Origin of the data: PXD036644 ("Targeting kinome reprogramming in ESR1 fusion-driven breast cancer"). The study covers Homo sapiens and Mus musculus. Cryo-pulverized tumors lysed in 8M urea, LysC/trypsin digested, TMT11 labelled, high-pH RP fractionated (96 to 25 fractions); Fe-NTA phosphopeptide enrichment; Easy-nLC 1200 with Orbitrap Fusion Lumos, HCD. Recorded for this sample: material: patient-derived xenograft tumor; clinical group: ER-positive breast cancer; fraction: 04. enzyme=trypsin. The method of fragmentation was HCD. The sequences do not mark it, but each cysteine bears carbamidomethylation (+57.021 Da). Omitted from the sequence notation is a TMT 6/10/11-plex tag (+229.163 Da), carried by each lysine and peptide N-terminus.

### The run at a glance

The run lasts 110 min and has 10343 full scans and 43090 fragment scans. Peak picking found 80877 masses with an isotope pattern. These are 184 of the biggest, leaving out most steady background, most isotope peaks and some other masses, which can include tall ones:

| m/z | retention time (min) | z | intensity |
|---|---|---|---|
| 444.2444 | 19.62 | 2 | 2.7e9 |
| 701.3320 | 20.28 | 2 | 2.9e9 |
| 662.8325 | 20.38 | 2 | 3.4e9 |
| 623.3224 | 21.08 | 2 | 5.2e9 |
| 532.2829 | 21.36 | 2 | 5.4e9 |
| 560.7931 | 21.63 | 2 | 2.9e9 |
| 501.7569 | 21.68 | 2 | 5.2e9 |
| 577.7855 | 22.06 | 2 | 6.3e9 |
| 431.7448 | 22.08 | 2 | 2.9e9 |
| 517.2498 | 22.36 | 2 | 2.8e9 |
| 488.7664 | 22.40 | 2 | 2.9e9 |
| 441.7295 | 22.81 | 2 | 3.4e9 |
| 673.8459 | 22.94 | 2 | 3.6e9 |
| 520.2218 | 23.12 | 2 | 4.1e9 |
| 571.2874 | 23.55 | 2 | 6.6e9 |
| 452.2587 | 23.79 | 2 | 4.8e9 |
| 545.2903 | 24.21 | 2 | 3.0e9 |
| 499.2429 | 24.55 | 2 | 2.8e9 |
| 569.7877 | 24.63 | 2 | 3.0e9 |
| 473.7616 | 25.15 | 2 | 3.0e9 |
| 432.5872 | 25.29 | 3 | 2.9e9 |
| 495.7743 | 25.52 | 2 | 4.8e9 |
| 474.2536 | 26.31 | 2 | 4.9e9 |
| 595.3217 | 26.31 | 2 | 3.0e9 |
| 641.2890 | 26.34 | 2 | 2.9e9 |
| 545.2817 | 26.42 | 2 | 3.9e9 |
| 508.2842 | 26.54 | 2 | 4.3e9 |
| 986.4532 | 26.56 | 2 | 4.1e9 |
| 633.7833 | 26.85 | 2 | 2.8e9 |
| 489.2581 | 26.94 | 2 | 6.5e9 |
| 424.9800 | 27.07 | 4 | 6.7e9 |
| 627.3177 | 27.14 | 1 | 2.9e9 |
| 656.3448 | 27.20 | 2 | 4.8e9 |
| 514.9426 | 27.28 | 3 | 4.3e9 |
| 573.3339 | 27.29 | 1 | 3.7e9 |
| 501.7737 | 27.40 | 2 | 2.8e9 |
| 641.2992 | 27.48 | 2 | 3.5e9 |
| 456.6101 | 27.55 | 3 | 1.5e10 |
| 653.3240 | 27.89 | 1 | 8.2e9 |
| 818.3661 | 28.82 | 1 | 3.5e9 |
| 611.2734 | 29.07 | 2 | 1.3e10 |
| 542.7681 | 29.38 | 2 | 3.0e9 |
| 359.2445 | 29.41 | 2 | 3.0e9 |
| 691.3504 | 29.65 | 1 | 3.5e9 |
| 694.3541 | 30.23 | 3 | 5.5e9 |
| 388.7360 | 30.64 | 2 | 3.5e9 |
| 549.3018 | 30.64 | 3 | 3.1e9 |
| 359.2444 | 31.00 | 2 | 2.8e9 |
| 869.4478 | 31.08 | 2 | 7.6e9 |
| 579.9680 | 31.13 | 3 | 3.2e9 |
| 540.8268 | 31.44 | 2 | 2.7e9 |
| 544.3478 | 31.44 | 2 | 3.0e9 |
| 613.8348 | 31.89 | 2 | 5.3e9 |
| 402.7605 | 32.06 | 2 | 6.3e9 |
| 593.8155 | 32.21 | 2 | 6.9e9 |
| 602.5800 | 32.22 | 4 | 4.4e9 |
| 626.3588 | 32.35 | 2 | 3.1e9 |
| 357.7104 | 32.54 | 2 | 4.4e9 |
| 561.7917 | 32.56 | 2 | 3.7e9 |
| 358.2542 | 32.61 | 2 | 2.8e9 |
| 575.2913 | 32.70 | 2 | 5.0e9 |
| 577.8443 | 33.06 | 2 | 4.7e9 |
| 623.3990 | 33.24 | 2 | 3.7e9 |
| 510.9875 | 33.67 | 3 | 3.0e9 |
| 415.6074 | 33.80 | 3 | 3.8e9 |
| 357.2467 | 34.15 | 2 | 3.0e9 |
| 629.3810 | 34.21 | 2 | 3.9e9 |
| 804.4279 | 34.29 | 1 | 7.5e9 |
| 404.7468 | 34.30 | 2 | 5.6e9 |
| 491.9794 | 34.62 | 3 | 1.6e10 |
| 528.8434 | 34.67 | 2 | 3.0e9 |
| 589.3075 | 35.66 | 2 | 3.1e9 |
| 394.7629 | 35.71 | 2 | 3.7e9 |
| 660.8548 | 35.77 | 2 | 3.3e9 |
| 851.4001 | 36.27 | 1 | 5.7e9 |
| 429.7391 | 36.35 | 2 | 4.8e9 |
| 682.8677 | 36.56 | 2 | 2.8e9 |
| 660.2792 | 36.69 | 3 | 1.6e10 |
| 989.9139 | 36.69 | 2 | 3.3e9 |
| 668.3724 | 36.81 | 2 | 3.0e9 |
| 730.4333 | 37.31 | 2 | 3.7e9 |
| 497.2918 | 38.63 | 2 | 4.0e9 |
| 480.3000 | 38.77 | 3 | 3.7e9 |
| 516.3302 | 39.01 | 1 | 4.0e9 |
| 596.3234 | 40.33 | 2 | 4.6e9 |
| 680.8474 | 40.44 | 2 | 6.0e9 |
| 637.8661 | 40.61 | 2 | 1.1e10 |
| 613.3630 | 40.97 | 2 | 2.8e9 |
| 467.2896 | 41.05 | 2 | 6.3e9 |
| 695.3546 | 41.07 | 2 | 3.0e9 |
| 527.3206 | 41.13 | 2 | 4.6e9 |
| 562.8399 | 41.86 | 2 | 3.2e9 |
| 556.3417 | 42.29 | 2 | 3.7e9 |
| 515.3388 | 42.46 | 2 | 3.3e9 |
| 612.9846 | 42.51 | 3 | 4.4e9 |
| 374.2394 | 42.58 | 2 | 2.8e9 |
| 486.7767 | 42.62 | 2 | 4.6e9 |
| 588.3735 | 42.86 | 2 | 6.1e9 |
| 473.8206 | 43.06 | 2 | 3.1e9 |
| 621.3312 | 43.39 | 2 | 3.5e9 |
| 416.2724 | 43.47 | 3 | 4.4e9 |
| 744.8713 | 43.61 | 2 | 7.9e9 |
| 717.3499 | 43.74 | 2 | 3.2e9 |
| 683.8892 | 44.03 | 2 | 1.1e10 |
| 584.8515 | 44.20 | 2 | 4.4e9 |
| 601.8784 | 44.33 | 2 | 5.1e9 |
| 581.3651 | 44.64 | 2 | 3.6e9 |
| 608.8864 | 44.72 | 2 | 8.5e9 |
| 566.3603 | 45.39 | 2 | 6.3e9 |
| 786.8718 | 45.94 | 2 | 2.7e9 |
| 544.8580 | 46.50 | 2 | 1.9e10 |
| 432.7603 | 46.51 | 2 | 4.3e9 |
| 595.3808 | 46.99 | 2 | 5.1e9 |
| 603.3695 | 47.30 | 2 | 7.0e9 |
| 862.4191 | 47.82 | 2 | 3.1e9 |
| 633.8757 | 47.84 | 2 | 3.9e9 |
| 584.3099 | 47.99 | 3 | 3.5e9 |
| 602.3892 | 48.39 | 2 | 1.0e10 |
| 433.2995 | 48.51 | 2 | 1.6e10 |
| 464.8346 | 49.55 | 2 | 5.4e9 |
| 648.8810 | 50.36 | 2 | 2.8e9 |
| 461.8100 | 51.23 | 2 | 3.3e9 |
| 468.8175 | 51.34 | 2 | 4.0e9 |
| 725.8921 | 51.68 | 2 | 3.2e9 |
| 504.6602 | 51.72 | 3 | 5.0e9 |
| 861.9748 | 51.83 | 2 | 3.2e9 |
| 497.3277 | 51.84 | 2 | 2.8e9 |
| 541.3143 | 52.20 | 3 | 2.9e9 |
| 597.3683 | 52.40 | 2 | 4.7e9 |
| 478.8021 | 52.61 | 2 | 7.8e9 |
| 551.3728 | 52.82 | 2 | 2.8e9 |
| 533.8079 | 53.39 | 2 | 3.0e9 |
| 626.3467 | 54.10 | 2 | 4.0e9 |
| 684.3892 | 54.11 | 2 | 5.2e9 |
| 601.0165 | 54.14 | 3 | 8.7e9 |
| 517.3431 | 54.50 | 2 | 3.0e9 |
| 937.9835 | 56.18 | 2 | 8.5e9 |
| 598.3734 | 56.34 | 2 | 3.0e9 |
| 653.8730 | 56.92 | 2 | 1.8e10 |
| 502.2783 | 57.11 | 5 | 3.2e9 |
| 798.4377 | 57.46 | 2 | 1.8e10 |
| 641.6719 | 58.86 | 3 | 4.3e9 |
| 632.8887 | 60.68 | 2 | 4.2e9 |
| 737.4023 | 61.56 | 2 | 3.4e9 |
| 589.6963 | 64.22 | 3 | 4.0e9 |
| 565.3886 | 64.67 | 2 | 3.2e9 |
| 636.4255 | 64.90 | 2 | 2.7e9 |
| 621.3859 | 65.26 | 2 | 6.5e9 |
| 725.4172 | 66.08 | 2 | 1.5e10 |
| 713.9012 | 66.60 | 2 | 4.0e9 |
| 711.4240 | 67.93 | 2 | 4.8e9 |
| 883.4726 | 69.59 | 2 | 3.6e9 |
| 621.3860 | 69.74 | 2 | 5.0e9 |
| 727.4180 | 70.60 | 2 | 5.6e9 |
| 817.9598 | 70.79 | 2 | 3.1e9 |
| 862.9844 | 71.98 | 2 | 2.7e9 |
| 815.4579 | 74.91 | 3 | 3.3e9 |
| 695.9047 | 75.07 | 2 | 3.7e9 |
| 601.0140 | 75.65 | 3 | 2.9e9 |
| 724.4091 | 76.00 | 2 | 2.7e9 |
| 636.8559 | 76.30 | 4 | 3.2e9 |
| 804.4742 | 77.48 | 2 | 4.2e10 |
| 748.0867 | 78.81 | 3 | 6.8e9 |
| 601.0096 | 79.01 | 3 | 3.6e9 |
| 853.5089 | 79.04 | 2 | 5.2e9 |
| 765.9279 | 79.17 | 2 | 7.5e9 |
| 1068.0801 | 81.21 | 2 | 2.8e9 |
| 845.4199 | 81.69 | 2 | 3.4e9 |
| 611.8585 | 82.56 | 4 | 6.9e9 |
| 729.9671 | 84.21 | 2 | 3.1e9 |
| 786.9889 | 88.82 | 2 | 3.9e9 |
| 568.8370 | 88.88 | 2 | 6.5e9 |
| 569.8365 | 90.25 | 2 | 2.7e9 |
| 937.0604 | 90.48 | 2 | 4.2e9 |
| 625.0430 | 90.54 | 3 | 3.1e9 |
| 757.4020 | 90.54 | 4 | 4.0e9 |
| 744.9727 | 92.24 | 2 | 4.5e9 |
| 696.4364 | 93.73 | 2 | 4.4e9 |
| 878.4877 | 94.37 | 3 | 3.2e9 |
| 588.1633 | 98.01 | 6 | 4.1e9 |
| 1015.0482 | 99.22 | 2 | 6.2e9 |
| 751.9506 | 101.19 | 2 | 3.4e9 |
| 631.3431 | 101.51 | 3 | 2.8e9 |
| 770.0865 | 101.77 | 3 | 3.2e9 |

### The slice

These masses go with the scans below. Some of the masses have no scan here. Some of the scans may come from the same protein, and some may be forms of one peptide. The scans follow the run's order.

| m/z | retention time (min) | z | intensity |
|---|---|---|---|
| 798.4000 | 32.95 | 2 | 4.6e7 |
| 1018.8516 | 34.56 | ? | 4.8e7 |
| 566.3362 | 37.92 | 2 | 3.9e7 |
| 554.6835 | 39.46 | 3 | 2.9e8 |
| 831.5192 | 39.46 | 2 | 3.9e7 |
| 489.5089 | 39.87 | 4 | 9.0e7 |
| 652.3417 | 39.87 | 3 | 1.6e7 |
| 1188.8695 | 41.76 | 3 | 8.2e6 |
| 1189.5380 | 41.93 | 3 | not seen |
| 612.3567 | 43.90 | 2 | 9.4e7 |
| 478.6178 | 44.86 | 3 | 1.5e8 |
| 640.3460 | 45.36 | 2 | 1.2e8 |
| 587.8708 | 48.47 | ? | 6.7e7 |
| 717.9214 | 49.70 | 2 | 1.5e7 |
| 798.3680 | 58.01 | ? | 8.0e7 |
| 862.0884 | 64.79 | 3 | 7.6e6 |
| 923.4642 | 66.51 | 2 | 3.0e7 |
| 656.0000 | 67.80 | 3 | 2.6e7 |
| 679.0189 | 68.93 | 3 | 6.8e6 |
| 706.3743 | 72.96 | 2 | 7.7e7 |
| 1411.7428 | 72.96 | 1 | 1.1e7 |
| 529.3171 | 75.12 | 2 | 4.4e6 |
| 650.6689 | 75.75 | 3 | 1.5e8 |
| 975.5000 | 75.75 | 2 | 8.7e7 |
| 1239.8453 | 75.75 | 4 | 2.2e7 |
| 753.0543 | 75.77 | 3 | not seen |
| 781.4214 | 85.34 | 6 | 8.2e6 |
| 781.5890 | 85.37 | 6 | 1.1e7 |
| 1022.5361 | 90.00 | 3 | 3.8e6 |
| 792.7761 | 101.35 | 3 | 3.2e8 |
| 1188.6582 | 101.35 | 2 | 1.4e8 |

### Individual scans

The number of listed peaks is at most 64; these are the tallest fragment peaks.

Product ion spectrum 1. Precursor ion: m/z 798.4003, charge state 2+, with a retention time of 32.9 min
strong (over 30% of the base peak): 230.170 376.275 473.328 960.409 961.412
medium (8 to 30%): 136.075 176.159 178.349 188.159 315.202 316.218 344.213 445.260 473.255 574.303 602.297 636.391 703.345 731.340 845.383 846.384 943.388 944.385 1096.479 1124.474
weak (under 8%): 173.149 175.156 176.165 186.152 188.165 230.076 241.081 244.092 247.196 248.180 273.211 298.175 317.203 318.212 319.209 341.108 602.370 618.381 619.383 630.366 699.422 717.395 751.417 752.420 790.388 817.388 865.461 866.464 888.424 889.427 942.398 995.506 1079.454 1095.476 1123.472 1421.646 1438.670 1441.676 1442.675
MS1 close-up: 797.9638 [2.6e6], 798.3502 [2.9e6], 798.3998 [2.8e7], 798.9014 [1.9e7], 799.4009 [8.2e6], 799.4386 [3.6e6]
Fragment assignments: 376.275 = y1 +K; 473.328 = y2 +P; 636.391 = y3 +Y; 751.417 = y4 +D; 865.461 = y5 +N; 344.213 = b1 +N; 473.255 = b2 +E; 602.297 = b3 +E; 731.340 = b4 +E; 845.383 = b5 +N; 960.409 = b6 +D; 1123.472 = b7 +Y; 618.381 = y3-H2O; 942.398 = b6-H2O; 943.388 = b6-NH3; 316.218 = a1; 445.260 = a2; 574.303 = a3; 703.345 = a4; 817.388 = a5; 1095.476 = a7; 230.076 = ND internal; 244.092 = EN internal; 136.075 = immonium Y; 230.170 = intact tag; 846.384 = b5 isotope; 944.385 = b6-NH3 isotope
Putative peptide: NEEENDYPK (prob. 99%)

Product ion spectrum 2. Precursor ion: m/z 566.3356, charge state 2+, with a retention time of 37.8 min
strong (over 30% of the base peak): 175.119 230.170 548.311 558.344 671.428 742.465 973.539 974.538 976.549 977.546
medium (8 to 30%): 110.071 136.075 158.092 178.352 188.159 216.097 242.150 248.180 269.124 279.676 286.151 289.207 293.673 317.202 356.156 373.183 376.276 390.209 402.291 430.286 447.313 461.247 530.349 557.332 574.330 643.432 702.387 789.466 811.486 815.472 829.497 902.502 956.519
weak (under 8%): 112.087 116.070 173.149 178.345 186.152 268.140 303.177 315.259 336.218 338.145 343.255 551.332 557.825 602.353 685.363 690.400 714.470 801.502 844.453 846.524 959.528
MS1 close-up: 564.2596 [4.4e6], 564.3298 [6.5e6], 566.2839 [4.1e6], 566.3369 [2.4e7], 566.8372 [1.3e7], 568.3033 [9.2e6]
Fragment assignments: 175.119 = y1 +R; 303.177 = y2 +Q; 390.209 = y3 +S; 461.247 = y4 +A; 574.330 = y5 +L; 702.387 = y6 +Q; 815.472 = y7 +L; 317.202 = b1 +S; 430.286 = b2 +L; 558.344 = b3 +Q; 671.428 = b4 +L; 742.465 = b5 +A; 829.497 = b6 +S; 158.092 = y1-NH3; 286.151 = y2-NH3; 373.183 = y3-NH3; 685.363 = y6-NH3; 811.486 = b6-H2O; 289.207 = a1; 402.291 = a2; 530.349 = a3; 643.432 = a4; 714.470 = a5; 801.502 = a6; 557.332 = prec-H2O++; 557.825 = prec-NH3++; 216.097 = SQ internal; 242.150 = LQ internal; 112.087 = immonium R-NH3; 230.170 = intact tag
Putative peptide: SLQLASQR (prob. 99%)

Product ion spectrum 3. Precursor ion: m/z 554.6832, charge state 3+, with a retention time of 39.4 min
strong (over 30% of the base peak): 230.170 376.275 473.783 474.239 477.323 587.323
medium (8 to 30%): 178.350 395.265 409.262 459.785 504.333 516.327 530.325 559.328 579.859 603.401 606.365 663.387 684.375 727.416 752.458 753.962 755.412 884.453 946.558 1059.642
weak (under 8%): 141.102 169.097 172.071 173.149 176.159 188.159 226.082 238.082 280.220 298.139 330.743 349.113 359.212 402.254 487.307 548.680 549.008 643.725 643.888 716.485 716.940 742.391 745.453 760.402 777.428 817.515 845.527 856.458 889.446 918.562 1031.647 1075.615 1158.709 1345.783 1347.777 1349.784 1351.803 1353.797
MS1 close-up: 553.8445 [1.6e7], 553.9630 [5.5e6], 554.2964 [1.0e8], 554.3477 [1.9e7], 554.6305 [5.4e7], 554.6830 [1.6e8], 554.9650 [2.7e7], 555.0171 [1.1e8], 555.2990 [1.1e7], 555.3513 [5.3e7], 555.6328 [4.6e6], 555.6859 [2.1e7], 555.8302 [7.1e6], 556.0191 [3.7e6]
Fragment assignments: 376.275 = y1 +K; 504.333 = y2 +Q; 603.401 = y3 +V; 716.485 = y4 +I; 845.527 = y5 +E; 1075.615 = y7 +TE; 359.212 = y7+++; 817.515 = b3 +KTE; 409.262 = b3++; 946.558 = b4 +E; 473.783 = b4++; 1059.642 = b5 +I; 530.325 = b5++; 1158.709 = b6 +V; 579.859 = b6++; 643.888 = b7++ +Q; 487.307 = y2-NH3; 918.562 = a4; 1031.647 = a5; 548.680 = prec-H2O+++; 549.008 = prec-NH3+++; 230.170 = intact tag
Putative peptide: KTEEIVQK (prob. 99%)

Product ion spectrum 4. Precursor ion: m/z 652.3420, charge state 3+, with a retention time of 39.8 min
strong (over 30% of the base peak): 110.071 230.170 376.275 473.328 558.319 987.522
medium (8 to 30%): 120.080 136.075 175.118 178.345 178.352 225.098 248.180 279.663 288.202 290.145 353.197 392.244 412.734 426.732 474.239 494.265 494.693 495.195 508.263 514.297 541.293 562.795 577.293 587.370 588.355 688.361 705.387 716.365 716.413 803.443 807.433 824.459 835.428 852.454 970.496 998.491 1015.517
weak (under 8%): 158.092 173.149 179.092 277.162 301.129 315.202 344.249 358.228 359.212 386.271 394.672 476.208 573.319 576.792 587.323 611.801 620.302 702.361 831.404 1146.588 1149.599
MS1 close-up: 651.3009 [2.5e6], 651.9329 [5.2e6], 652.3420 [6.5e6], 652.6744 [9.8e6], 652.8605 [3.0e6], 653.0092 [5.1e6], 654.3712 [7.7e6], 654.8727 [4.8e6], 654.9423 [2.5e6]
Fragment assignments: 376.275 = y1 +K; 473.328 = y2 +P; 587.370 = y3 +N; 716.413 = y4 +E; 803.443 = y5 +S; 386.271 = b1 +R; 558.319 = b3 +GD; 279.663 = b3++; 705.387 = b4 +F; 353.197 = b4++; 852.454 = b5 +F; 426.732 = b5++; 1015.517 = b6 +Y; 508.263 = b6++; 576.792 = b7++ +H; 620.302 = b8++ +S; 541.293 = b3-NH3; 688.361 = b4-NH3; 835.428 = b5-NH3; 998.491 = b6-NH3; 824.459 = a5; 987.522 = a6; 225.098 = HS internal; 301.129 = YH internal; 110.071 = immonium H; 120.080 = immonium F; 136.075 = immonium Y; 230.170 = intact tag; 577.293 = b7++ isotope
Putative peptide: RGDFFYHSENPK (prob. 99%)

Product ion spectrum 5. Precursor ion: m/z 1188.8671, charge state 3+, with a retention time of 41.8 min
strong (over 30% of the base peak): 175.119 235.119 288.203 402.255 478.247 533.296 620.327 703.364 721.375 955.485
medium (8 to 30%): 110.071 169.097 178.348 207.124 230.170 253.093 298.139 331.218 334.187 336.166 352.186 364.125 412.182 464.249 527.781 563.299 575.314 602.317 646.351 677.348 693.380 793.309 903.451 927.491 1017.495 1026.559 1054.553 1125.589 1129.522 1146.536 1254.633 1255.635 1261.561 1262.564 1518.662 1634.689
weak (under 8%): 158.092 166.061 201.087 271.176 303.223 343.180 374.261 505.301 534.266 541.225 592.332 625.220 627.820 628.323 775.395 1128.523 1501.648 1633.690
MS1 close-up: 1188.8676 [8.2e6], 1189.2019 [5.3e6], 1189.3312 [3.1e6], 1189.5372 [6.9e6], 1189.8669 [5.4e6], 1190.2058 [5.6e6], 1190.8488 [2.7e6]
Fragment assignments: 175.119 = y1 +R; 288.203 = y2 +L; 575.314 = y5 +SAE; 646.351 = y6 +A; 775.395 = y7 +E; 903.451 = y9 +GA; 1017.495 = y10 +N; 1146.536 = y11 +E; 1261.561 = y12 +D; 1518.662 = y14 +EQ; 1633.690 = y15 +D; 331.218 = b1 +T; 402.255 = b2 +A; 533.296 = b3 +M; 620.327 = b4 +S; 721.375 = b5 +T; 955.485 = b7 +PH; 478.247 = b7++; 1054.553 = b8 +V; 527.781 = b8++; 1125.589 = b9 +A; 563.299 = b9++; 1254.633 = b10 +E; 627.820 = b10++; 158.092 = y1-NH3; 271.176 = y2-NH3; 1128.523 = y11-H2O; 1501.648 = y14-NH3; 602.317 = b4-H2O; 703.364 = b5-H2O; 303.223 = a1; 374.261 = a2; 505.301 = a3; 592.332 = a4; 693.380 = a5; 927.491 = a7; 1026.559 = a8; 169.097 = PA internal; 201.087 = AE internal; 207.124 = PH-CO internal; 235.119 = PH internal; 253.093 = HD internal; 298.139 = AEP internal; 334.187 = PHV internal; 336.166 = TPH internal; 412.182 = PAEN internal; 534.266 = PHVAE internal; 541.225 = PAENE internal; 110.071 = immonium H; 230.170 = intact tag; 628.323 = b10++ isotope; 1129.522 = y11-H2O isotope; 1255.635 = b10 isotope; 1262.564 = y12 isotope; 1634.689 = y15 isotope
Putative peptide: TAMSTPHVAEPAENEHDEQDENGAEASAELR (prob. 99%)

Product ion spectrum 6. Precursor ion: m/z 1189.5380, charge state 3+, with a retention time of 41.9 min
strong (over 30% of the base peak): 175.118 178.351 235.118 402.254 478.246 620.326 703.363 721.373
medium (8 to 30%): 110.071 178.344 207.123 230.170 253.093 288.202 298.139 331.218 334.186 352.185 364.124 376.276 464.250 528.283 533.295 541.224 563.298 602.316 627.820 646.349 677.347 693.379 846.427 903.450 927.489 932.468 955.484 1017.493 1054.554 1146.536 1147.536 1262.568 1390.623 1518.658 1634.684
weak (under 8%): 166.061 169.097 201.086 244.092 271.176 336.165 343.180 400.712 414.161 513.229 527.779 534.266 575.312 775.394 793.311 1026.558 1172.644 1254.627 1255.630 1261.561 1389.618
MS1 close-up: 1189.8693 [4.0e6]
Fragment assignments: 175.118 = y1 +R; 288.202 = y2 +L; 575.312 = y5 +SAE; 646.349 = y6 +A; 775.394 = y7 +E; 846.427 = y8 +A; 903.450 = y9 +G; 1017.493 = y10 +N; 1146.536 = y11 +E; 1261.561 = y12 +D; 1389.618 = y13 +Q; 1518.658 = y14 +E; 331.218 = b1 +T; 402.254 = b2 +A; 533.295 = b3 +M; 620.326 = b4 +S; 721.373 = b5 +T; 955.484 = b7 +PH; 478.246 = b7++; 1054.554 = b8 +V; 527.779 = b8++; 563.298 = b9++ +A; 1254.627 = b10 +E; 627.820 = b10++; 271.176 = y2-NH3; 602.316 = b4-H2O; 703.363 = b5-H2O; 693.379 = a5; 927.489 = a7; 1026.558 = a8; 169.097 = PA internal; 201.086 = AE internal; 207.123 = PH-CO internal; 235.118 = PH internal; 244.092 = EN internal; 253.093 = HD internal; 298.139 = AEP internal; 334.186 = PHV internal; 336.165 = TPH internal; 534.266 = PHVAE internal; 541.224 = PAENE internal; 110.071 = immonium H; 230.170 = intact tag; 528.283 = b8++ isotope; 1147.536 = y11 isotope; 1255.630 = b10 isotope; 1262.568 = y12 isotope; 1390.623 = y13 isotope
Putative peptide: TAMSTPHVAEPAENEHDEQDENGAEASAELR selected as M+2 (prob. 95%)

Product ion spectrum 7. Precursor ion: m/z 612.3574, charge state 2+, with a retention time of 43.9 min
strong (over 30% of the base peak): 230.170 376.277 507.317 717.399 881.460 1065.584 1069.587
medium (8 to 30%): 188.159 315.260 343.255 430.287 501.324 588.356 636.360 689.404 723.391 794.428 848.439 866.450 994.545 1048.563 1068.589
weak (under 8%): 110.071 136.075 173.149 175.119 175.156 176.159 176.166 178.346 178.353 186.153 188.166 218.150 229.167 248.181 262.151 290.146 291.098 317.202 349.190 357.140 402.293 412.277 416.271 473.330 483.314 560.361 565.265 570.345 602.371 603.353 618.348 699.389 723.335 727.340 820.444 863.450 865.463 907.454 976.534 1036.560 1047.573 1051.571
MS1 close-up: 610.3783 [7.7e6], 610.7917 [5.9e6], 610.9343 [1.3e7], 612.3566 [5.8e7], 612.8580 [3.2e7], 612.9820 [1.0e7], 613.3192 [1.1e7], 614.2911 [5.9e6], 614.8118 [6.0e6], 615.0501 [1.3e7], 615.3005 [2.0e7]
Fragment assignments: 376.277 = y1 +K; 507.317 = y2 +M; 636.360 = y3 +E; 723.391 = y4 +S; 794.428 = y5 +A; 881.460 = y6 +S; 343.255 = b1 +L; 430.287 = b2 +S; 501.324 = b3 +A; 588.356 = b4 +S; 717.399 = b5 +E; 848.439 = b6 +M; 618.348 = y3-H2O; 863.450 = y6-H2O; 412.277 = b2-H2O; 483.314 = b3-H2O; 570.345 = b4-H2O; 699.389 = b5-H2O; 315.260 = a1; 402.293 = a2; 473.330 = a3; 560.361 = a4; 689.404 = a5; 820.444 = a6; 603.353 = prec-H2O++; 230.170 = intact tag
Putative peptide: LSASEMK (prob. 99%)

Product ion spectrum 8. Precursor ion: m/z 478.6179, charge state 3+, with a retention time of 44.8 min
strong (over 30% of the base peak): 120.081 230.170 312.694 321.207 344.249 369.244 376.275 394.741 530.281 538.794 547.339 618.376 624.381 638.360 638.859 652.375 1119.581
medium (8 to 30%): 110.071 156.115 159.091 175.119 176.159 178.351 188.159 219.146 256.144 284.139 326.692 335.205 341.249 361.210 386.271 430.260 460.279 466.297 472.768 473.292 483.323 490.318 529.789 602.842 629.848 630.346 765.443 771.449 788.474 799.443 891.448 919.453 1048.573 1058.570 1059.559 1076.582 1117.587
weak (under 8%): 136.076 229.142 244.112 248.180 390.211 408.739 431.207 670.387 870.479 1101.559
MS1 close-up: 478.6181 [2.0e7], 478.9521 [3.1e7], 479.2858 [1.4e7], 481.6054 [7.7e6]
Fragment assignments: 376.275 = y1 +K; 490.318 = y2 +N; 547.339 = y3 +G; 618.376 = y4 +A; 765.443 = y5 +F; 1048.573 = y7 +PW; 386.271 = b1 +R; 483.323 = b2 +P; 335.205 = b3++ +W; 408.739 = b4++ +F; 472.768 = b6++ +AG; 1058.570 = b7 +N; 529.789 = b7++; 473.292 = y2-NH3; 466.297 = b2-NH3; 652.375 = b3-NH3; 326.692 = b3-NH3++; 799.443 = b4-NH3; 870.479 = b5-NH3; 431.207 = PWF internal; 120.081 = immonium F; 159.091 = immonium W; 230.170 = intact tag
Putative peptide: RPWFAGNK (prob. 99%)

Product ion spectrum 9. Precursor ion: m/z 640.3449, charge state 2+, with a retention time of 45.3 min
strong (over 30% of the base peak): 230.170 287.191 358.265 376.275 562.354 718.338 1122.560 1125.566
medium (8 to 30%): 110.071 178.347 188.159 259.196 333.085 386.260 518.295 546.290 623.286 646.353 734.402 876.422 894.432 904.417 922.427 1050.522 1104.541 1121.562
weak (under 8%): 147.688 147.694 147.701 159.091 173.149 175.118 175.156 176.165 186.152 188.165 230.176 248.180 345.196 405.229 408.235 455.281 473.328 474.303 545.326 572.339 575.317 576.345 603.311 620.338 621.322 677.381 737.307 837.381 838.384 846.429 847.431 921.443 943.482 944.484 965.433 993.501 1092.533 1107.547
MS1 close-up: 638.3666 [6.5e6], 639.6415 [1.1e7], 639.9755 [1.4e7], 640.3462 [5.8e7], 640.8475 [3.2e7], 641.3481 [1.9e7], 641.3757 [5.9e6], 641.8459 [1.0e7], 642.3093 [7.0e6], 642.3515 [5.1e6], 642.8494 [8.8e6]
Fragment assignments: 376.275 = y1 +K; 562.354 = y2 +W; 677.381 = y3 +D; 734.402 = y4 +G; 894.432 = y5 +C; 993.501 = y6 +V; 287.191 = b1 +G; 386.260 = b2 +V; 546.290 = b3 +C; 603.311 = b4 +G; 718.338 = b5 +D; 904.417 = b6 +W; 545.326 = y2-NH3; 876.422 = y5-H2O; 259.196 = a1; 358.265 = a2; 518.295 = a3; 575.317 = a4; 333.085 = CGD internal; 159.091 = immonium W; 230.170 = intact tag
Putative peptide: GVCGDWK (prob. 99%)
Probable co-eluting peptide: DYDVDHPGEADSVLR (3+), giving 175.118 = y1; 474.303 = y4; 623.286 = b3; 837.381 = b5; 846.429 = y8; 943.482 = y9

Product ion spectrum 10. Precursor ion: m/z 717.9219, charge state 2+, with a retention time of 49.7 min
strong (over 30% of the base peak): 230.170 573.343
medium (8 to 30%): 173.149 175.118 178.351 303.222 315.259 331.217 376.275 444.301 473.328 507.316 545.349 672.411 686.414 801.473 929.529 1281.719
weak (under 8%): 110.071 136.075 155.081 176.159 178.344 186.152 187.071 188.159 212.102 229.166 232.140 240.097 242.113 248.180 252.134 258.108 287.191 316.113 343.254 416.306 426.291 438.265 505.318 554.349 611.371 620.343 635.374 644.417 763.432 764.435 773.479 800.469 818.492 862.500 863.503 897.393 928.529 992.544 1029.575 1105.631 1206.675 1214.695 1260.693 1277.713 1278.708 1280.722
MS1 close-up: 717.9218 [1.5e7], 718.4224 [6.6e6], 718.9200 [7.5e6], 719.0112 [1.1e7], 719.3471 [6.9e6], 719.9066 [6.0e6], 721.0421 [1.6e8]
Fragment assignments: 376.275 = y1 +K; 507.316 = y2 +M; 635.374 = y3 +Q; 763.432 = y4 +Q; 862.500 = y5 +V; 331.217 = b1 +T; 444.301 = b2 +I; 573.343 = b3 +E; 672.411 = b4 +V; 800.469 = b5 +Q; 928.529 = b6 +Q; 426.291 = b2-H2O; 303.222 = a1; 416.306 = a2; 545.349 = a3; 644.417 = a4; 230.170 = intact tag
Putative peptide: TIEVQQMK (prob. 99%)

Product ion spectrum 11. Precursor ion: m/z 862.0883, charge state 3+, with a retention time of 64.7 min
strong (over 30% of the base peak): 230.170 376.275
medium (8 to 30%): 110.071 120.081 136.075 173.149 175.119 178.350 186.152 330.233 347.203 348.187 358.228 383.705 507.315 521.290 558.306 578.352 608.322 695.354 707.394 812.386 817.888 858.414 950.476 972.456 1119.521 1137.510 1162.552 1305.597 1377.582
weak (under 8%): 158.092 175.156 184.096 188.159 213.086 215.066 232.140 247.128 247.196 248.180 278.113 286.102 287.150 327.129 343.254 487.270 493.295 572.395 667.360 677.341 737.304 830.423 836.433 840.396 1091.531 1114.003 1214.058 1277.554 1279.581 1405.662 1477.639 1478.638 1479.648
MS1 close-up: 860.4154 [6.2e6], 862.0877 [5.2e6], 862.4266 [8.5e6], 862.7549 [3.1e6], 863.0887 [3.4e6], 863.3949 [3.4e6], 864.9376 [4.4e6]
Fragment assignments: 376.275 = y1 +K; 507.315 = y2 +M; 578.352 = y3 +A; 707.394 = y4 +E; 836.433 = y5 +E; 950.476 = y6 +N; 1162.552 = y8 +PD; 1114.003 = y16++; 358.228 = b1 +Q; 521.290 = b2 +Y; 608.322 = b3 +S; 695.354 = b4 +S; 858.414 = b5 +Y; 972.456 = b6 +N; 1119.521 = b7 +F; 817.888 = b11++; 677.341 = b4-H2O; 840.396 = b5-H2O; 1405.662 = b9-NH3; 330.233 = a1; 493.295 = a2; 667.360 = a4; 830.423 = a5; 1091.531 = a7; 213.086 = PD internal; 278.113 = YN internal; 327.129 = PDN internal; 120.081 = immonium F; 136.075 = immonium Y; 230.170 = intact tag
Putative peptide: QYSSYNFFRPDNEEAMK (prob. 99%)

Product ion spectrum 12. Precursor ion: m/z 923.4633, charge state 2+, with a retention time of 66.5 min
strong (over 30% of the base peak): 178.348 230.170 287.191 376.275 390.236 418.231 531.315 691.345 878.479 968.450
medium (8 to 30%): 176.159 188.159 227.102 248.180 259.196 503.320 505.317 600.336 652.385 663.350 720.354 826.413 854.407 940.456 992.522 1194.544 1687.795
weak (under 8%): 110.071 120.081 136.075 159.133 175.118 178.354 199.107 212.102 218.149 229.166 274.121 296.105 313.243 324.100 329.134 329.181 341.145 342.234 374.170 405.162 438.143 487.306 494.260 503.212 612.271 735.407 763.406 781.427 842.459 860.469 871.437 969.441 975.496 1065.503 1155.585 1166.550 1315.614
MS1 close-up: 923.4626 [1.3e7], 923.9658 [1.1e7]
Fragment assignments: 376.275 = y1 +K; 505.317 = y2 +E; 652.385 = y3 +F; 781.427 = y4 +E; 878.479 = y5 +P; 992.522 = y6 +N; 1155.585 = y7 +Y; 1315.614 = y8 +C; 287.191 = b1 +G; 418.231 = b2 +M; 531.315 = b3 +I; 691.345 = b4 +C; 854.407 = b5 +Y; 968.450 = b6 +N; 1065.503 = b7 +P; 1194.544 = b8 +E; 487.306 = y2-H2O; 860.469 = y5-H2O; 975.496 = y6-NH3; 259.196 = a1; 390.236 = a2; 503.320 = a3; 663.350 = a4; 826.413 = a5; 940.456 = a6; 1166.550 = a8; 199.107 = PE-CO internal; 212.102 = NP internal; 227.102 = PE internal; 274.121 = IC internal; 296.105 = CY-CO internal; 324.100 = CY internal; 341.145 = NPE internal; 374.170 = PEF internal; 405.162 = MIC internal; 438.143 = CYN internal; 503.212 = PEFE internal; 120.081 = immonium F; 136.075 = immonium Y; 230.170 = intact tag
Putative peptide: GMICYNPEFEK (prob. 99%)

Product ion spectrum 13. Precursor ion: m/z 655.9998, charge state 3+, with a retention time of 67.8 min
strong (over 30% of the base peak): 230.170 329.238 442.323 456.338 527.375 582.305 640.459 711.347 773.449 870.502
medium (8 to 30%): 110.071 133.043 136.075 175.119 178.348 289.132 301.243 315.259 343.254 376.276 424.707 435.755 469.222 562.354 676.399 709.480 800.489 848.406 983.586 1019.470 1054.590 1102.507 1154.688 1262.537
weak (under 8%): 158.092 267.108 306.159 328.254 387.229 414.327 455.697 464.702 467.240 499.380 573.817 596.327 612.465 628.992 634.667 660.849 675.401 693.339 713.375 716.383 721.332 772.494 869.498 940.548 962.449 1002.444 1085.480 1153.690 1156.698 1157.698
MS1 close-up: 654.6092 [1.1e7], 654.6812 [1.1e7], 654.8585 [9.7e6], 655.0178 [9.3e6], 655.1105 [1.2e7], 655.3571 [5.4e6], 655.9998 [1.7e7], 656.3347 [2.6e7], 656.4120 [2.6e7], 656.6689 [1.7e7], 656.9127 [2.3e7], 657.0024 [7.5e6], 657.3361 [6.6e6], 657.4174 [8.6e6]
Fragment assignments: 175.119 = y1 +R; 306.159 = y2 +M; 469.222 = y3 +Y; 582.305 = y4 +L; 711.347 = y5 +E; 848.406 = y6 +H; 424.707 = y6++; 962.449 = y7 +N; 1019.470 = y8 +G; 343.254 = b1 +I; 456.338 = b2 +L; 527.375 = b3 +A; 640.459 = b4 +L; 800.489 = b5 +C; 158.092 = y1-NH3; 289.132 = y2-NH3; 693.339 = y5-H2O; 1002.444 = y8-NH3; 1102.507 = y9-CH4SO; 1262.537 = y10-CH4SO; 940.548 = b7-CH4SO; 1054.590 = b8-CH4SO; 315.259 = a1; 499.380 = a3; 612.465 = a4; 772.494 = a5; 634.667 = prec-CH4SO+++; 267.108 = HE internal; 110.071 = immonium H; 133.043 = immonium C(cam); 136.075 = immonium Y; 230.170 = intact tag
Putative peptide: ILALCM[Oxidation]GNHELYMR (prob. 99%)
Probable co-eluting peptide: VLPPNWK (2+), giving 376.276 = y1; 442.323 = b2; 562.354 = y2; 676.399 = y3; 773.449 = y4; 870.502 = y5; 983.586 = y6

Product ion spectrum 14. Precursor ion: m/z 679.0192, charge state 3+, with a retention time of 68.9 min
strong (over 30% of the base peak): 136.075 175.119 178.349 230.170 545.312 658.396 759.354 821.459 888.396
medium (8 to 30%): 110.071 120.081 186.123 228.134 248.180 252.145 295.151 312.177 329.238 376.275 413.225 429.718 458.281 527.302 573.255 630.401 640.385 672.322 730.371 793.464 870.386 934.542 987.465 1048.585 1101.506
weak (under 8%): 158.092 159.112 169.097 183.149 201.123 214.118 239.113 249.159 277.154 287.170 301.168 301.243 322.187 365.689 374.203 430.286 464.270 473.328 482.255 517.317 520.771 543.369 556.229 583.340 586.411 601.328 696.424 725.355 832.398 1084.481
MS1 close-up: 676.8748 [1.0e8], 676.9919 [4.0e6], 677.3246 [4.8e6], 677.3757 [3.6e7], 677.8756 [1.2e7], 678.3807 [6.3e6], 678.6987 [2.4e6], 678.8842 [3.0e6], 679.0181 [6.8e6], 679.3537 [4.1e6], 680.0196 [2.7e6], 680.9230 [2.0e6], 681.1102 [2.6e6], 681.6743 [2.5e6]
Fragment assignments: 175.119 = y1 +R; 312.177 = y2 +H; 413.225 = y3 +T; 573.255 = y4 +C; 672.322 = y5 +V; 759.354 = y6 +S; 888.396 = y7 +E; 987.465 = y8 +V; 1101.506 = y9 +N; 329.238 = b1 +V; 458.281 = b2 +E; 545.312 = b3 +S; 658.396 = b4 +I; 821.459 = b5 +Y; 934.542 = b6 +L; 1048.585 = b7 +N; 158.092 = y1-NH3; 295.151 = y2-NH3; 556.229 = y4-NH3; 870.386 = y7-H2O; 1084.481 = y9-NH3; 527.302 = b3-H2O; 640.385 = b4-H2O; 301.243 = a1; 430.286 = a2; 517.317 = a3; 630.401 = a4; 793.464 = a5; 186.123 = NV-CO internal; 201.123 = SI internal; 214.118 = NV internal; 228.134 = LN internal; 239.113 = TH internal; 249.159 = IY-CO internal; 277.154 = IY internal; 110.071 = immonium H; 136.075 = immonium Y; 230.170 = intact tag
Putative peptide: VESIYLNVESVCTHR (prob. 99%)

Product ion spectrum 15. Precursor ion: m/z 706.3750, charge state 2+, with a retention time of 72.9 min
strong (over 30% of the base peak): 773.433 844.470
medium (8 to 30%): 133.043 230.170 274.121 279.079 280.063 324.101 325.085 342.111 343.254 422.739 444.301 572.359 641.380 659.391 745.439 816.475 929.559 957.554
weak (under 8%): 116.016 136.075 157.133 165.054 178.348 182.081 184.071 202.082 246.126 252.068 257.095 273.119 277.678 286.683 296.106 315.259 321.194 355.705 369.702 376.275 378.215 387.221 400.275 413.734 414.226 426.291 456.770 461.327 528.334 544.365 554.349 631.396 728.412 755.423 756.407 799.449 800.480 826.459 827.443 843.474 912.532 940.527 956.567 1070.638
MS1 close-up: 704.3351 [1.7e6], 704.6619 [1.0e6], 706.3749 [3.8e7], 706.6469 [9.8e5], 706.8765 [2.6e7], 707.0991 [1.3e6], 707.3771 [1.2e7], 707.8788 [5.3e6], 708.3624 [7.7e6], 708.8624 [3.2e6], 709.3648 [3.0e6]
Fragment assignments: 182.081 = y1 +Y; 342.111 = y2 +C; 343.254 = b1 +I; 444.301 = b2 +T; 572.359 = b3 +Q; 659.391 = b4 +S; 773.433 = b5 +N; 844.470 = b6 +A; 957.554 = b7 +I; 1070.638 = b8 +L; 324.101 = y2-H2O; 426.291 = b2-H2O; 554.349 = b3-H2O; 641.380 = b4-H2O; 755.423 = b5-H2O; 756.407 = b5-NH3; 826.459 = b6-H2O; 827.443 = b6-NH3; 940.527 = b7-NH3; 315.259 = a1; 544.365 = a3; 631.396 = a4; 745.439 = a5; 816.475 = a6; 929.559 = a7; 184.071 = SN-H2O internal; 202.082 = SN internal; 246.126 = LC-CO internal; 273.119 = SNA internal; 274.121 = LC internal; 133.043 = immonium C(cam); 136.075 = immonium Y; 230.170 = intact tag
Putative peptide: ITQSNAILCY (prob. 99%)

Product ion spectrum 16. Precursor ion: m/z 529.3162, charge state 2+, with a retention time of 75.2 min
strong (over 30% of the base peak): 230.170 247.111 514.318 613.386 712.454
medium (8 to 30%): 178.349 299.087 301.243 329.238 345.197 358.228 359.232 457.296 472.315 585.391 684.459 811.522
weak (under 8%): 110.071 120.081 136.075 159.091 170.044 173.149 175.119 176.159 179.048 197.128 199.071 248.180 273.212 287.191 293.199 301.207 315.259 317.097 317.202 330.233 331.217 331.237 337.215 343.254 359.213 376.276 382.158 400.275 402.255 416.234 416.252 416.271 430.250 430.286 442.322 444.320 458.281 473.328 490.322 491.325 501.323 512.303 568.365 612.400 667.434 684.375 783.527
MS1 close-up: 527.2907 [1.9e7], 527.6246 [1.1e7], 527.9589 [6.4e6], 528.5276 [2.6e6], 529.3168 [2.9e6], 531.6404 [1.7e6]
Fragment assignments: 247.111 = y2 +PM; 329.238 = b1 +V; 457.296 = b2 +Q; 514.318 = b3 +G; 613.386 = b4 +V; 712.454 = b5 +V; 811.522 = b6 +V; 301.243 = a1; 585.391 = a4; 684.459 = a5; 783.527 = a6; 197.128 = VP internal; 230.170 = intact tag
Putative peptide: VQGVVVPM (prob. 95%)

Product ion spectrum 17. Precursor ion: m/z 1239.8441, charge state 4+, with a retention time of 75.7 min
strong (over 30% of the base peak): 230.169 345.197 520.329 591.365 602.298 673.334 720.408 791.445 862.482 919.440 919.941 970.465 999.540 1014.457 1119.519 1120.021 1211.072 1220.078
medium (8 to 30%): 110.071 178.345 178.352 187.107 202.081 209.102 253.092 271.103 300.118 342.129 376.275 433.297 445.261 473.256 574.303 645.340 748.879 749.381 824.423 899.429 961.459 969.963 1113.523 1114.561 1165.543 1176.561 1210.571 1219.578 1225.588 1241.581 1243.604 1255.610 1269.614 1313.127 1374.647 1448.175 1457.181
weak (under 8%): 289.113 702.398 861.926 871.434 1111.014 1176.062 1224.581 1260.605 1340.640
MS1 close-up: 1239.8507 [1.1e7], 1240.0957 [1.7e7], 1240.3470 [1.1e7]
Fragment assignments: no assignments
Putative peptide: unassigned

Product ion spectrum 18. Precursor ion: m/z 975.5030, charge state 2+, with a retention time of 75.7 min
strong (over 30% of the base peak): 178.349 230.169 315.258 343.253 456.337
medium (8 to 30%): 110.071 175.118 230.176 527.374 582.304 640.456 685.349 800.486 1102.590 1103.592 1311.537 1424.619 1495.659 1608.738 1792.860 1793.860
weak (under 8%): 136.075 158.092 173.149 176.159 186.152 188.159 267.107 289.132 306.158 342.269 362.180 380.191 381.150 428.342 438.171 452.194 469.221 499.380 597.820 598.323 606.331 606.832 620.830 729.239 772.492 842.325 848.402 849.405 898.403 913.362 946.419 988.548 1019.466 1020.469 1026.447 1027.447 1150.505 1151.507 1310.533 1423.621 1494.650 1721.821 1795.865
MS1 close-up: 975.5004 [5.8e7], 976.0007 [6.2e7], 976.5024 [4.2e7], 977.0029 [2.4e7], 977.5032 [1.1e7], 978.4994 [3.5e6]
Compared with scan 13, the neutral mass is about 15.99 Da lighter. The peaks in common include that scan's b4, b5, y1, y2, y3, y4, y6 and y8.
Fragment assignments: 175.118 = y1 +R; 306.158 = y2 +M; 469.221 = y3 +Y; 582.304 = y4 +L; 848.402 = y6 +HE; 1019.466 = y8 +GN; 1150.505 = y9 +M; 1310.533 = y10 +C; 1423.621 = y11 +L; 1494.650 = y12 +A; 343.253 = b1 +I; 456.337 = b2 +L; 527.374 = b3 +A; 640.456 = b4 +L; 800.486 = b5 +C; 988.548 = b7 +MG; 1102.590 = b8 +N; 158.092 = y1-NH3; 289.132 = y2-NH3; 452.194 = y3-NH3; 315.258 = a1; 428.342 = a2; 499.380 = a3; 772.492 = a5; 267.107 = HE internal; 362.180 = HEL-H2O internal; 380.191 = HEL internal; 381.150 = NHE internal; 438.171 = GNHE internal; 110.071 = immonium H; 136.075 = immonium Y; 230.169 = intact tag; 849.405 = y6 isotope; 1020.469 = y8 isotope; 1103.592 = b8 isotope
Putative peptide: ILALCMGNHELYMR (prob. 99%)

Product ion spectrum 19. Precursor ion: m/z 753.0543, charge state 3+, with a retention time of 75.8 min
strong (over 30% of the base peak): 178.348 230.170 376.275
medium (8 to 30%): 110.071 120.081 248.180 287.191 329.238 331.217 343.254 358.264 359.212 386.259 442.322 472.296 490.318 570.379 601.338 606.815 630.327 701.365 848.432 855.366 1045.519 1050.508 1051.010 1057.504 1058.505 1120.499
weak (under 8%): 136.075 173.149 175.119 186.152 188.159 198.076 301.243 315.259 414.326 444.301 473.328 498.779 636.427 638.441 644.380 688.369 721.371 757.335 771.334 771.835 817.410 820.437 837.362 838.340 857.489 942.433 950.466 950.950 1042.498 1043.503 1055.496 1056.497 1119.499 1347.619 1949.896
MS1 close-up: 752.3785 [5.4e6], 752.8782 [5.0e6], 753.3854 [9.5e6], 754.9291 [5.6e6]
Fragment assignments: 376.275 = y1 +K; 490.318 = y2 +N; 498.779 = y6++; 606.815 = y8++ +SE; 359.212 = b1 +E; 472.296 = b2 +I; 601.338 = b3 +E; 688.369 = b4 +S; 817.410 = b5 +E; 1045.519 = b7 +ID; 358.264 = y1-H2O; 331.217 = a1; 444.301 = a2; 230.170 = intact tag
Putative peptide: EIESEIDSEEELINK with a sodium ion in place of a proton (+21.982 Da) (unlocalised) (prob. 90%)

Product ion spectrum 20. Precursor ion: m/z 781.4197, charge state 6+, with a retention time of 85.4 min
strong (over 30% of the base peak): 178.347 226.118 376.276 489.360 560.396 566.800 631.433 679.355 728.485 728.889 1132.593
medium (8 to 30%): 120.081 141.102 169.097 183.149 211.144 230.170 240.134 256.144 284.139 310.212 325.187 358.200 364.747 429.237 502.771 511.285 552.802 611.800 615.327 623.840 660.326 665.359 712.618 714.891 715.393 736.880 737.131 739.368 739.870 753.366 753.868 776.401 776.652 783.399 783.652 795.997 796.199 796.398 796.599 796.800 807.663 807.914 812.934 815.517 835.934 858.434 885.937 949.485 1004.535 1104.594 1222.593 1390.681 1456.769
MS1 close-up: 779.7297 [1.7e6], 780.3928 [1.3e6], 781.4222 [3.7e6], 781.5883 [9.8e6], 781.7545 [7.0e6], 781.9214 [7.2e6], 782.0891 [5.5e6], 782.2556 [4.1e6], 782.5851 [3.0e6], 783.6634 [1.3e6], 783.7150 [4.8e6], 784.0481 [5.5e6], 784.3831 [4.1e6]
Fragment assignments: 376.276 = y1 +K; 489.360 = y2 +L; 560.396 = y3 +A; 631.433 = y4 +A; 728.485 = y5 +P; 364.747 = y5++; 815.517 = y6 +S; 715.393 = b4; 358.200 = b4++; 429.237 = b6++ +AA; 1004.535 = b7 +F; 502.771 = b7++; 1132.593 = b8 +Q; 566.800 = b8++; 615.327 = b9++ +P; 679.355 = b10++ +Q; 1456.769 = b11 +V; 728.889 = b11++; 812.934 = b13++ +PA; 949.485 = b24+++; 1104.594 = a8; 141.102 = PA-CO internal; 169.097 = PA internal; 183.149 = PI-CO internal; 211.144 = PI internal; 226.118 = QP internal; 240.134 = PAA internal; 256.144 = PW-CO internal; 284.139 = PW internal; 310.212 = PIV internal; 325.187 = PQV internal; 120.081 = immonium F; 230.170 = intact tag
Putative peptide: VRDDAAFQPQVPAPPQPRPPGHEEPWPIVLSTESPAALK (prob. 90%)

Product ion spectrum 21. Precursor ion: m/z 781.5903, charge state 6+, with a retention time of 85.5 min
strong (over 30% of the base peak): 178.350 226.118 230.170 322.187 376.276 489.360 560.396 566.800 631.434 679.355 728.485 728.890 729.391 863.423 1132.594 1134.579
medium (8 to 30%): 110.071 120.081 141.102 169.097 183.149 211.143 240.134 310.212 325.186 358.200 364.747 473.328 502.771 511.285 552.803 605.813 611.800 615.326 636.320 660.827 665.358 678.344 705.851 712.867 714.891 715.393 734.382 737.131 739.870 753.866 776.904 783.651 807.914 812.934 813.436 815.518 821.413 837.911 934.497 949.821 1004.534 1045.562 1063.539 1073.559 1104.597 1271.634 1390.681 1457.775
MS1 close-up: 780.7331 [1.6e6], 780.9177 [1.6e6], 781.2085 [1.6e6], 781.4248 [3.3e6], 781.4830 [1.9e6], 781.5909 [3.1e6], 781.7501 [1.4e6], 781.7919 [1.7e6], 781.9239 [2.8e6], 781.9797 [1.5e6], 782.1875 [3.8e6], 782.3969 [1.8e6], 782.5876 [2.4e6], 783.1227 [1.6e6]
Fragment assignments: 376.276 = y1 +K; 489.360 = y2 +L; 560.396 = y3 +A; 631.434 = y4 +A; 728.485 = y5 +P; 364.747 = y5++; 815.518 = y6 +S; 715.393 = b4; 358.200 = b4++; 1004.534 = b7 +AAF; 502.771 = b7++; 1132.594 = b8 +Q; 566.800 = b8++; 615.326 = b9++ +P; 679.355 = b10++ +Q; 728.890 = b11++ +V; 812.934 = b13++ +PA; 1104.597 = a8; 141.102 = PA-CO internal; 169.097 = PA internal; 183.149 = PI-CO internal; 211.143 = PI internal; 226.118 = QP internal; 240.134 = PAA internal; 310.212 = PIV internal; 325.186 = PQV internal; 110.071 = immonium H; 120.081 = immonium F; 230.170 = intact tag; 729.391 = b11++ isotope; 813.436 = b13++ isotope
Putative peptide: VRDDAAFQPQVPAPPQPRPPGHEEPWPIVLSTESPAALK selected as M+1 (prob. 90%)

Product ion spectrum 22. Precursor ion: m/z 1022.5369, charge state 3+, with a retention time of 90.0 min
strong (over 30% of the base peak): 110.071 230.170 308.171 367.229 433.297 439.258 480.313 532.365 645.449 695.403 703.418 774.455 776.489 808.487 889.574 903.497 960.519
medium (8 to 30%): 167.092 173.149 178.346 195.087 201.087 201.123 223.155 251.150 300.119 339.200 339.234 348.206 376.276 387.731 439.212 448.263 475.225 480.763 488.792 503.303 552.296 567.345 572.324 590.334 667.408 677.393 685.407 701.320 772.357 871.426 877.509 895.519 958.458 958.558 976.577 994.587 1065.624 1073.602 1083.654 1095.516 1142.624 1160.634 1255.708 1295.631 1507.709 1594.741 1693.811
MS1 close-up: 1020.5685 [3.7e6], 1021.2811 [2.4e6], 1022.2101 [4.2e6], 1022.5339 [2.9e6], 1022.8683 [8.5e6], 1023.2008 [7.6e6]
Fragment assignments: 475.225 = y4; 701.320 = y6 +PE; 772.357 = y7 +A; 871.426 = y8 +V; 958.458 = y9 +S; 1095.516 = y10 +H; 1295.631 = y12 +SI; 1507.709 = y14 +PD; 1594.741 = y15 +S; 1693.811 = y16 +V; 503.303 = b3 +TAT; 590.334 = b4 +S; 703.418 = b5 +L; 774.455 = b6 +A; 903.497 = b7 +E; 960.519 = b8 +G; 1073.602 = b9 +L; 1160.634 = b10 +S; 572.324 = b4-H2O; 685.407 = b5-H2O; 1142.624 = b10-H2O; 1255.708 = b11-H2O; 300.119 = SPD internal; 110.071 = immonium H; 230.170 = intact tag
Putative peptide: TATSLAEGLSLVVSPDSIHSVAPENEGR (prob. 99%)

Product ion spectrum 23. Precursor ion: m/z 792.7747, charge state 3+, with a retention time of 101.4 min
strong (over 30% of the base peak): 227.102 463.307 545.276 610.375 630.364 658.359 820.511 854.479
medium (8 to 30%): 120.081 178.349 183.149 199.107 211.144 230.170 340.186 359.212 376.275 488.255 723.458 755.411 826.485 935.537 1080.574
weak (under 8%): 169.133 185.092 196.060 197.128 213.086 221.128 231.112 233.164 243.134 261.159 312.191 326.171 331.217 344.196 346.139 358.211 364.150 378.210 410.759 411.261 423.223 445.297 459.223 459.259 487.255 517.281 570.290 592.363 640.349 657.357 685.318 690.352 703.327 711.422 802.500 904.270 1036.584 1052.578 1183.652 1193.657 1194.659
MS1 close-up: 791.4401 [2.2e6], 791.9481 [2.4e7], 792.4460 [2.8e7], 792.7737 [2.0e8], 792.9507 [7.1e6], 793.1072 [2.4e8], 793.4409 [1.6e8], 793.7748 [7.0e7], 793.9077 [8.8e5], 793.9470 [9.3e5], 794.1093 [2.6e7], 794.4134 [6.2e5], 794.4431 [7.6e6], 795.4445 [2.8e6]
Fragment assignments: 376.275 = y1 +K; 463.307 = y2 +S; 610.375 = y3 +F; 723.458 = y4 +L; 820.511 = y5 +P; 410.759 = y5++; 935.537 = y6 +D; 1036.584 = y7 +T; 1183.652 = y8 +F; 359.212 = b1 +E; 488.255 = b2 +E; 545.276 = b3 +G; 658.359 = b4 +L; 755.411 = b5 +P; 854.479 = b6 +V; 1080.574 = b8 +PE; 1193.657 = b9 +L; 445.297 = y2-H2O; 592.363 = y3-H2O; 802.500 = y5-H2O; 640.349 = b4-H2O; 331.217 = a1; 517.281 = a3; 630.364 = a4; 826.485 = a6; 1052.578 = a8; 169.133 = PV-CO internal; 183.149 = LP-CO internal; 185.092 = DP-CO internal; 197.128 = PV internal; 199.107 = PE-CO internal; 211.144 = LP internal; 213.086 = DP internal; 227.102 = PE internal; 233.164 = LF-CO internal; 243.134 = EL internal; 261.159 = LF internal; 326.171 = VPE internal; 340.186 = PEL internal; 346.139 = FTD-H2O internal; 358.211 = PLF internal; 364.150 = FTD internal; 423.223 = PVPE internal; 487.255 = PELF internal; 703.327 = PELFTD internal; 120.081 = immonium F; 230.170 = intact tag; 1194.659 = b9 isotope
Putative peptide: EEGLPVPELFTDPLFSK (prob. 99%)

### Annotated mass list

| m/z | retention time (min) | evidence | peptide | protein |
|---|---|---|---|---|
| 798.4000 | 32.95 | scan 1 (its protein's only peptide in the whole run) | NEEENDYPK | Mndal (D0QMC6) (rests on one peptide) |
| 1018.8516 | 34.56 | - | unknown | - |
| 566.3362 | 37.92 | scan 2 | SLQLASQR | SKIC3 |
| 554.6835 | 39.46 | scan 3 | KTEEIVQK | CROT |
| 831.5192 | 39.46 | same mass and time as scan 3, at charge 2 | KTEEIVQK | CROT |
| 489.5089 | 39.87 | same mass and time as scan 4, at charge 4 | RGDFFYHSENPK | TMEM43 |
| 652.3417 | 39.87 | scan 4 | RGDFFYHSENPK | TMEM43 |
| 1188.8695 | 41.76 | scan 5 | TAMSTPHVAEPAENEHDEQDENGAEASAELR | Msn |
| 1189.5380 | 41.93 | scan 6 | TAMSTPHVAEPAENEHDEQDENGAEASAELR selected as M+2 | Msn |
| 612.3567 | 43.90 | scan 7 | LSASEMK | CIB1 |
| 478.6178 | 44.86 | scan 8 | RPWFAGNK | GSTM1 |
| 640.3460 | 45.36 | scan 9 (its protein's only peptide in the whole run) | GVCGDWK | SULT2B1 (rests on one peptide) |
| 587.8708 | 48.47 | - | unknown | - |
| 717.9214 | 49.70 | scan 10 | TIEVQQMK | Msn (or a close relative) |
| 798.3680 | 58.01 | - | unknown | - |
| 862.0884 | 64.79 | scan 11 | QYSSYNFFRPDNEEAMK | PFKFB3 |
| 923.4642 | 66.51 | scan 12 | GMICYNPEFEK | GSTM1 |
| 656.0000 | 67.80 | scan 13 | ILALCM[Oxidation]GNHELYMR | Msn (or a close relative) |
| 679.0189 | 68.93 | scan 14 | VESIYLNVESVCTHR | PFKFB3 |
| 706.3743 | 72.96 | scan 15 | ITQSNAILCY | GSTM1 (or a close relative) |
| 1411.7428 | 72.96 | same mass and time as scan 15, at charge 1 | ITQSNAILCY | GSTM1 (or a close relative) |
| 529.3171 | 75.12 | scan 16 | VQGVVVPM | CROT |
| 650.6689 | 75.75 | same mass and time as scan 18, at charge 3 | ILALCMGNHELYMR | Msn (or a close relative) |
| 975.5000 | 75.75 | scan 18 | ILALCMGNHELYMR | Msn (or a close relative) |
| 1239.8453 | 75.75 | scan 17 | unknown | - |
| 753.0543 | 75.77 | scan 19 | EIESEIDSEEELINK and a sodium ion in place of a proton (+21.982 Da), position not fixed by the fragments | MCM6 |
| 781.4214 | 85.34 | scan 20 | VRDDAAFQPQVPAPPQPRPPGHEEPWPIVLSTESPAALK | ARHGEF16 |
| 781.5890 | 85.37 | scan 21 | VRDDAAFQPQVPAPPQPRPPGHEEPWPIVLSTESPAALK selected as M+1 | ARHGEF16 |
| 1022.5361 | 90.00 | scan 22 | TATSLAEGLSLVVSPDSIHSVAPENEGR | TMEM43 |
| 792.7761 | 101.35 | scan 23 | EEGLPVPELFTDPLFSK | CROT |
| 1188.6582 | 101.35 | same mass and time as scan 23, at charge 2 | EEGLPVPELFTDPLFSK | CROT |

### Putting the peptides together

- Scans 3, 16 and 23: 3 peptides of Peroxisomal carnitine O-octanoyltransferase (CROT, Q9UKG9, Homo sapiens). These scans cover residues 50-57, 516-532 and 551-558 of its 612 residues.
- Scans 4 and 22: 2 peptides of Transmembrane protein 43 (TMEM43, Q9BTV4, Homo sapiens). These scans cover residues 60-87 and 221-232 of its 400 residues.
- Scans 5, 6, 10, 13 and 18: 3 peptides of Moesin (Msn, P26041, Mus musculus). These scans cover residues 280-293, 299-306 and 465-495 of its 577 residues. 2 of the peptides could also come from a close relative.
- Scans 8, 12 and 15: 3 peptides of Glutathione S-transferase Mu 1 (GSTM1, P09488, Homo sapiens). These scans cover residues 70-79, 112-122 and 145-152 of its 218 residues. 1 of the peptides could also come from a close relative.
- Scans 11 and 14: 2 peptides of 6-phosphofructo-2-kinase/fructose-2,6-bisphosphatase 3 (PFKFB3, Q16875, Homo sapiens). These scans cover residues 81-97 and 429-443 of its 520 residues.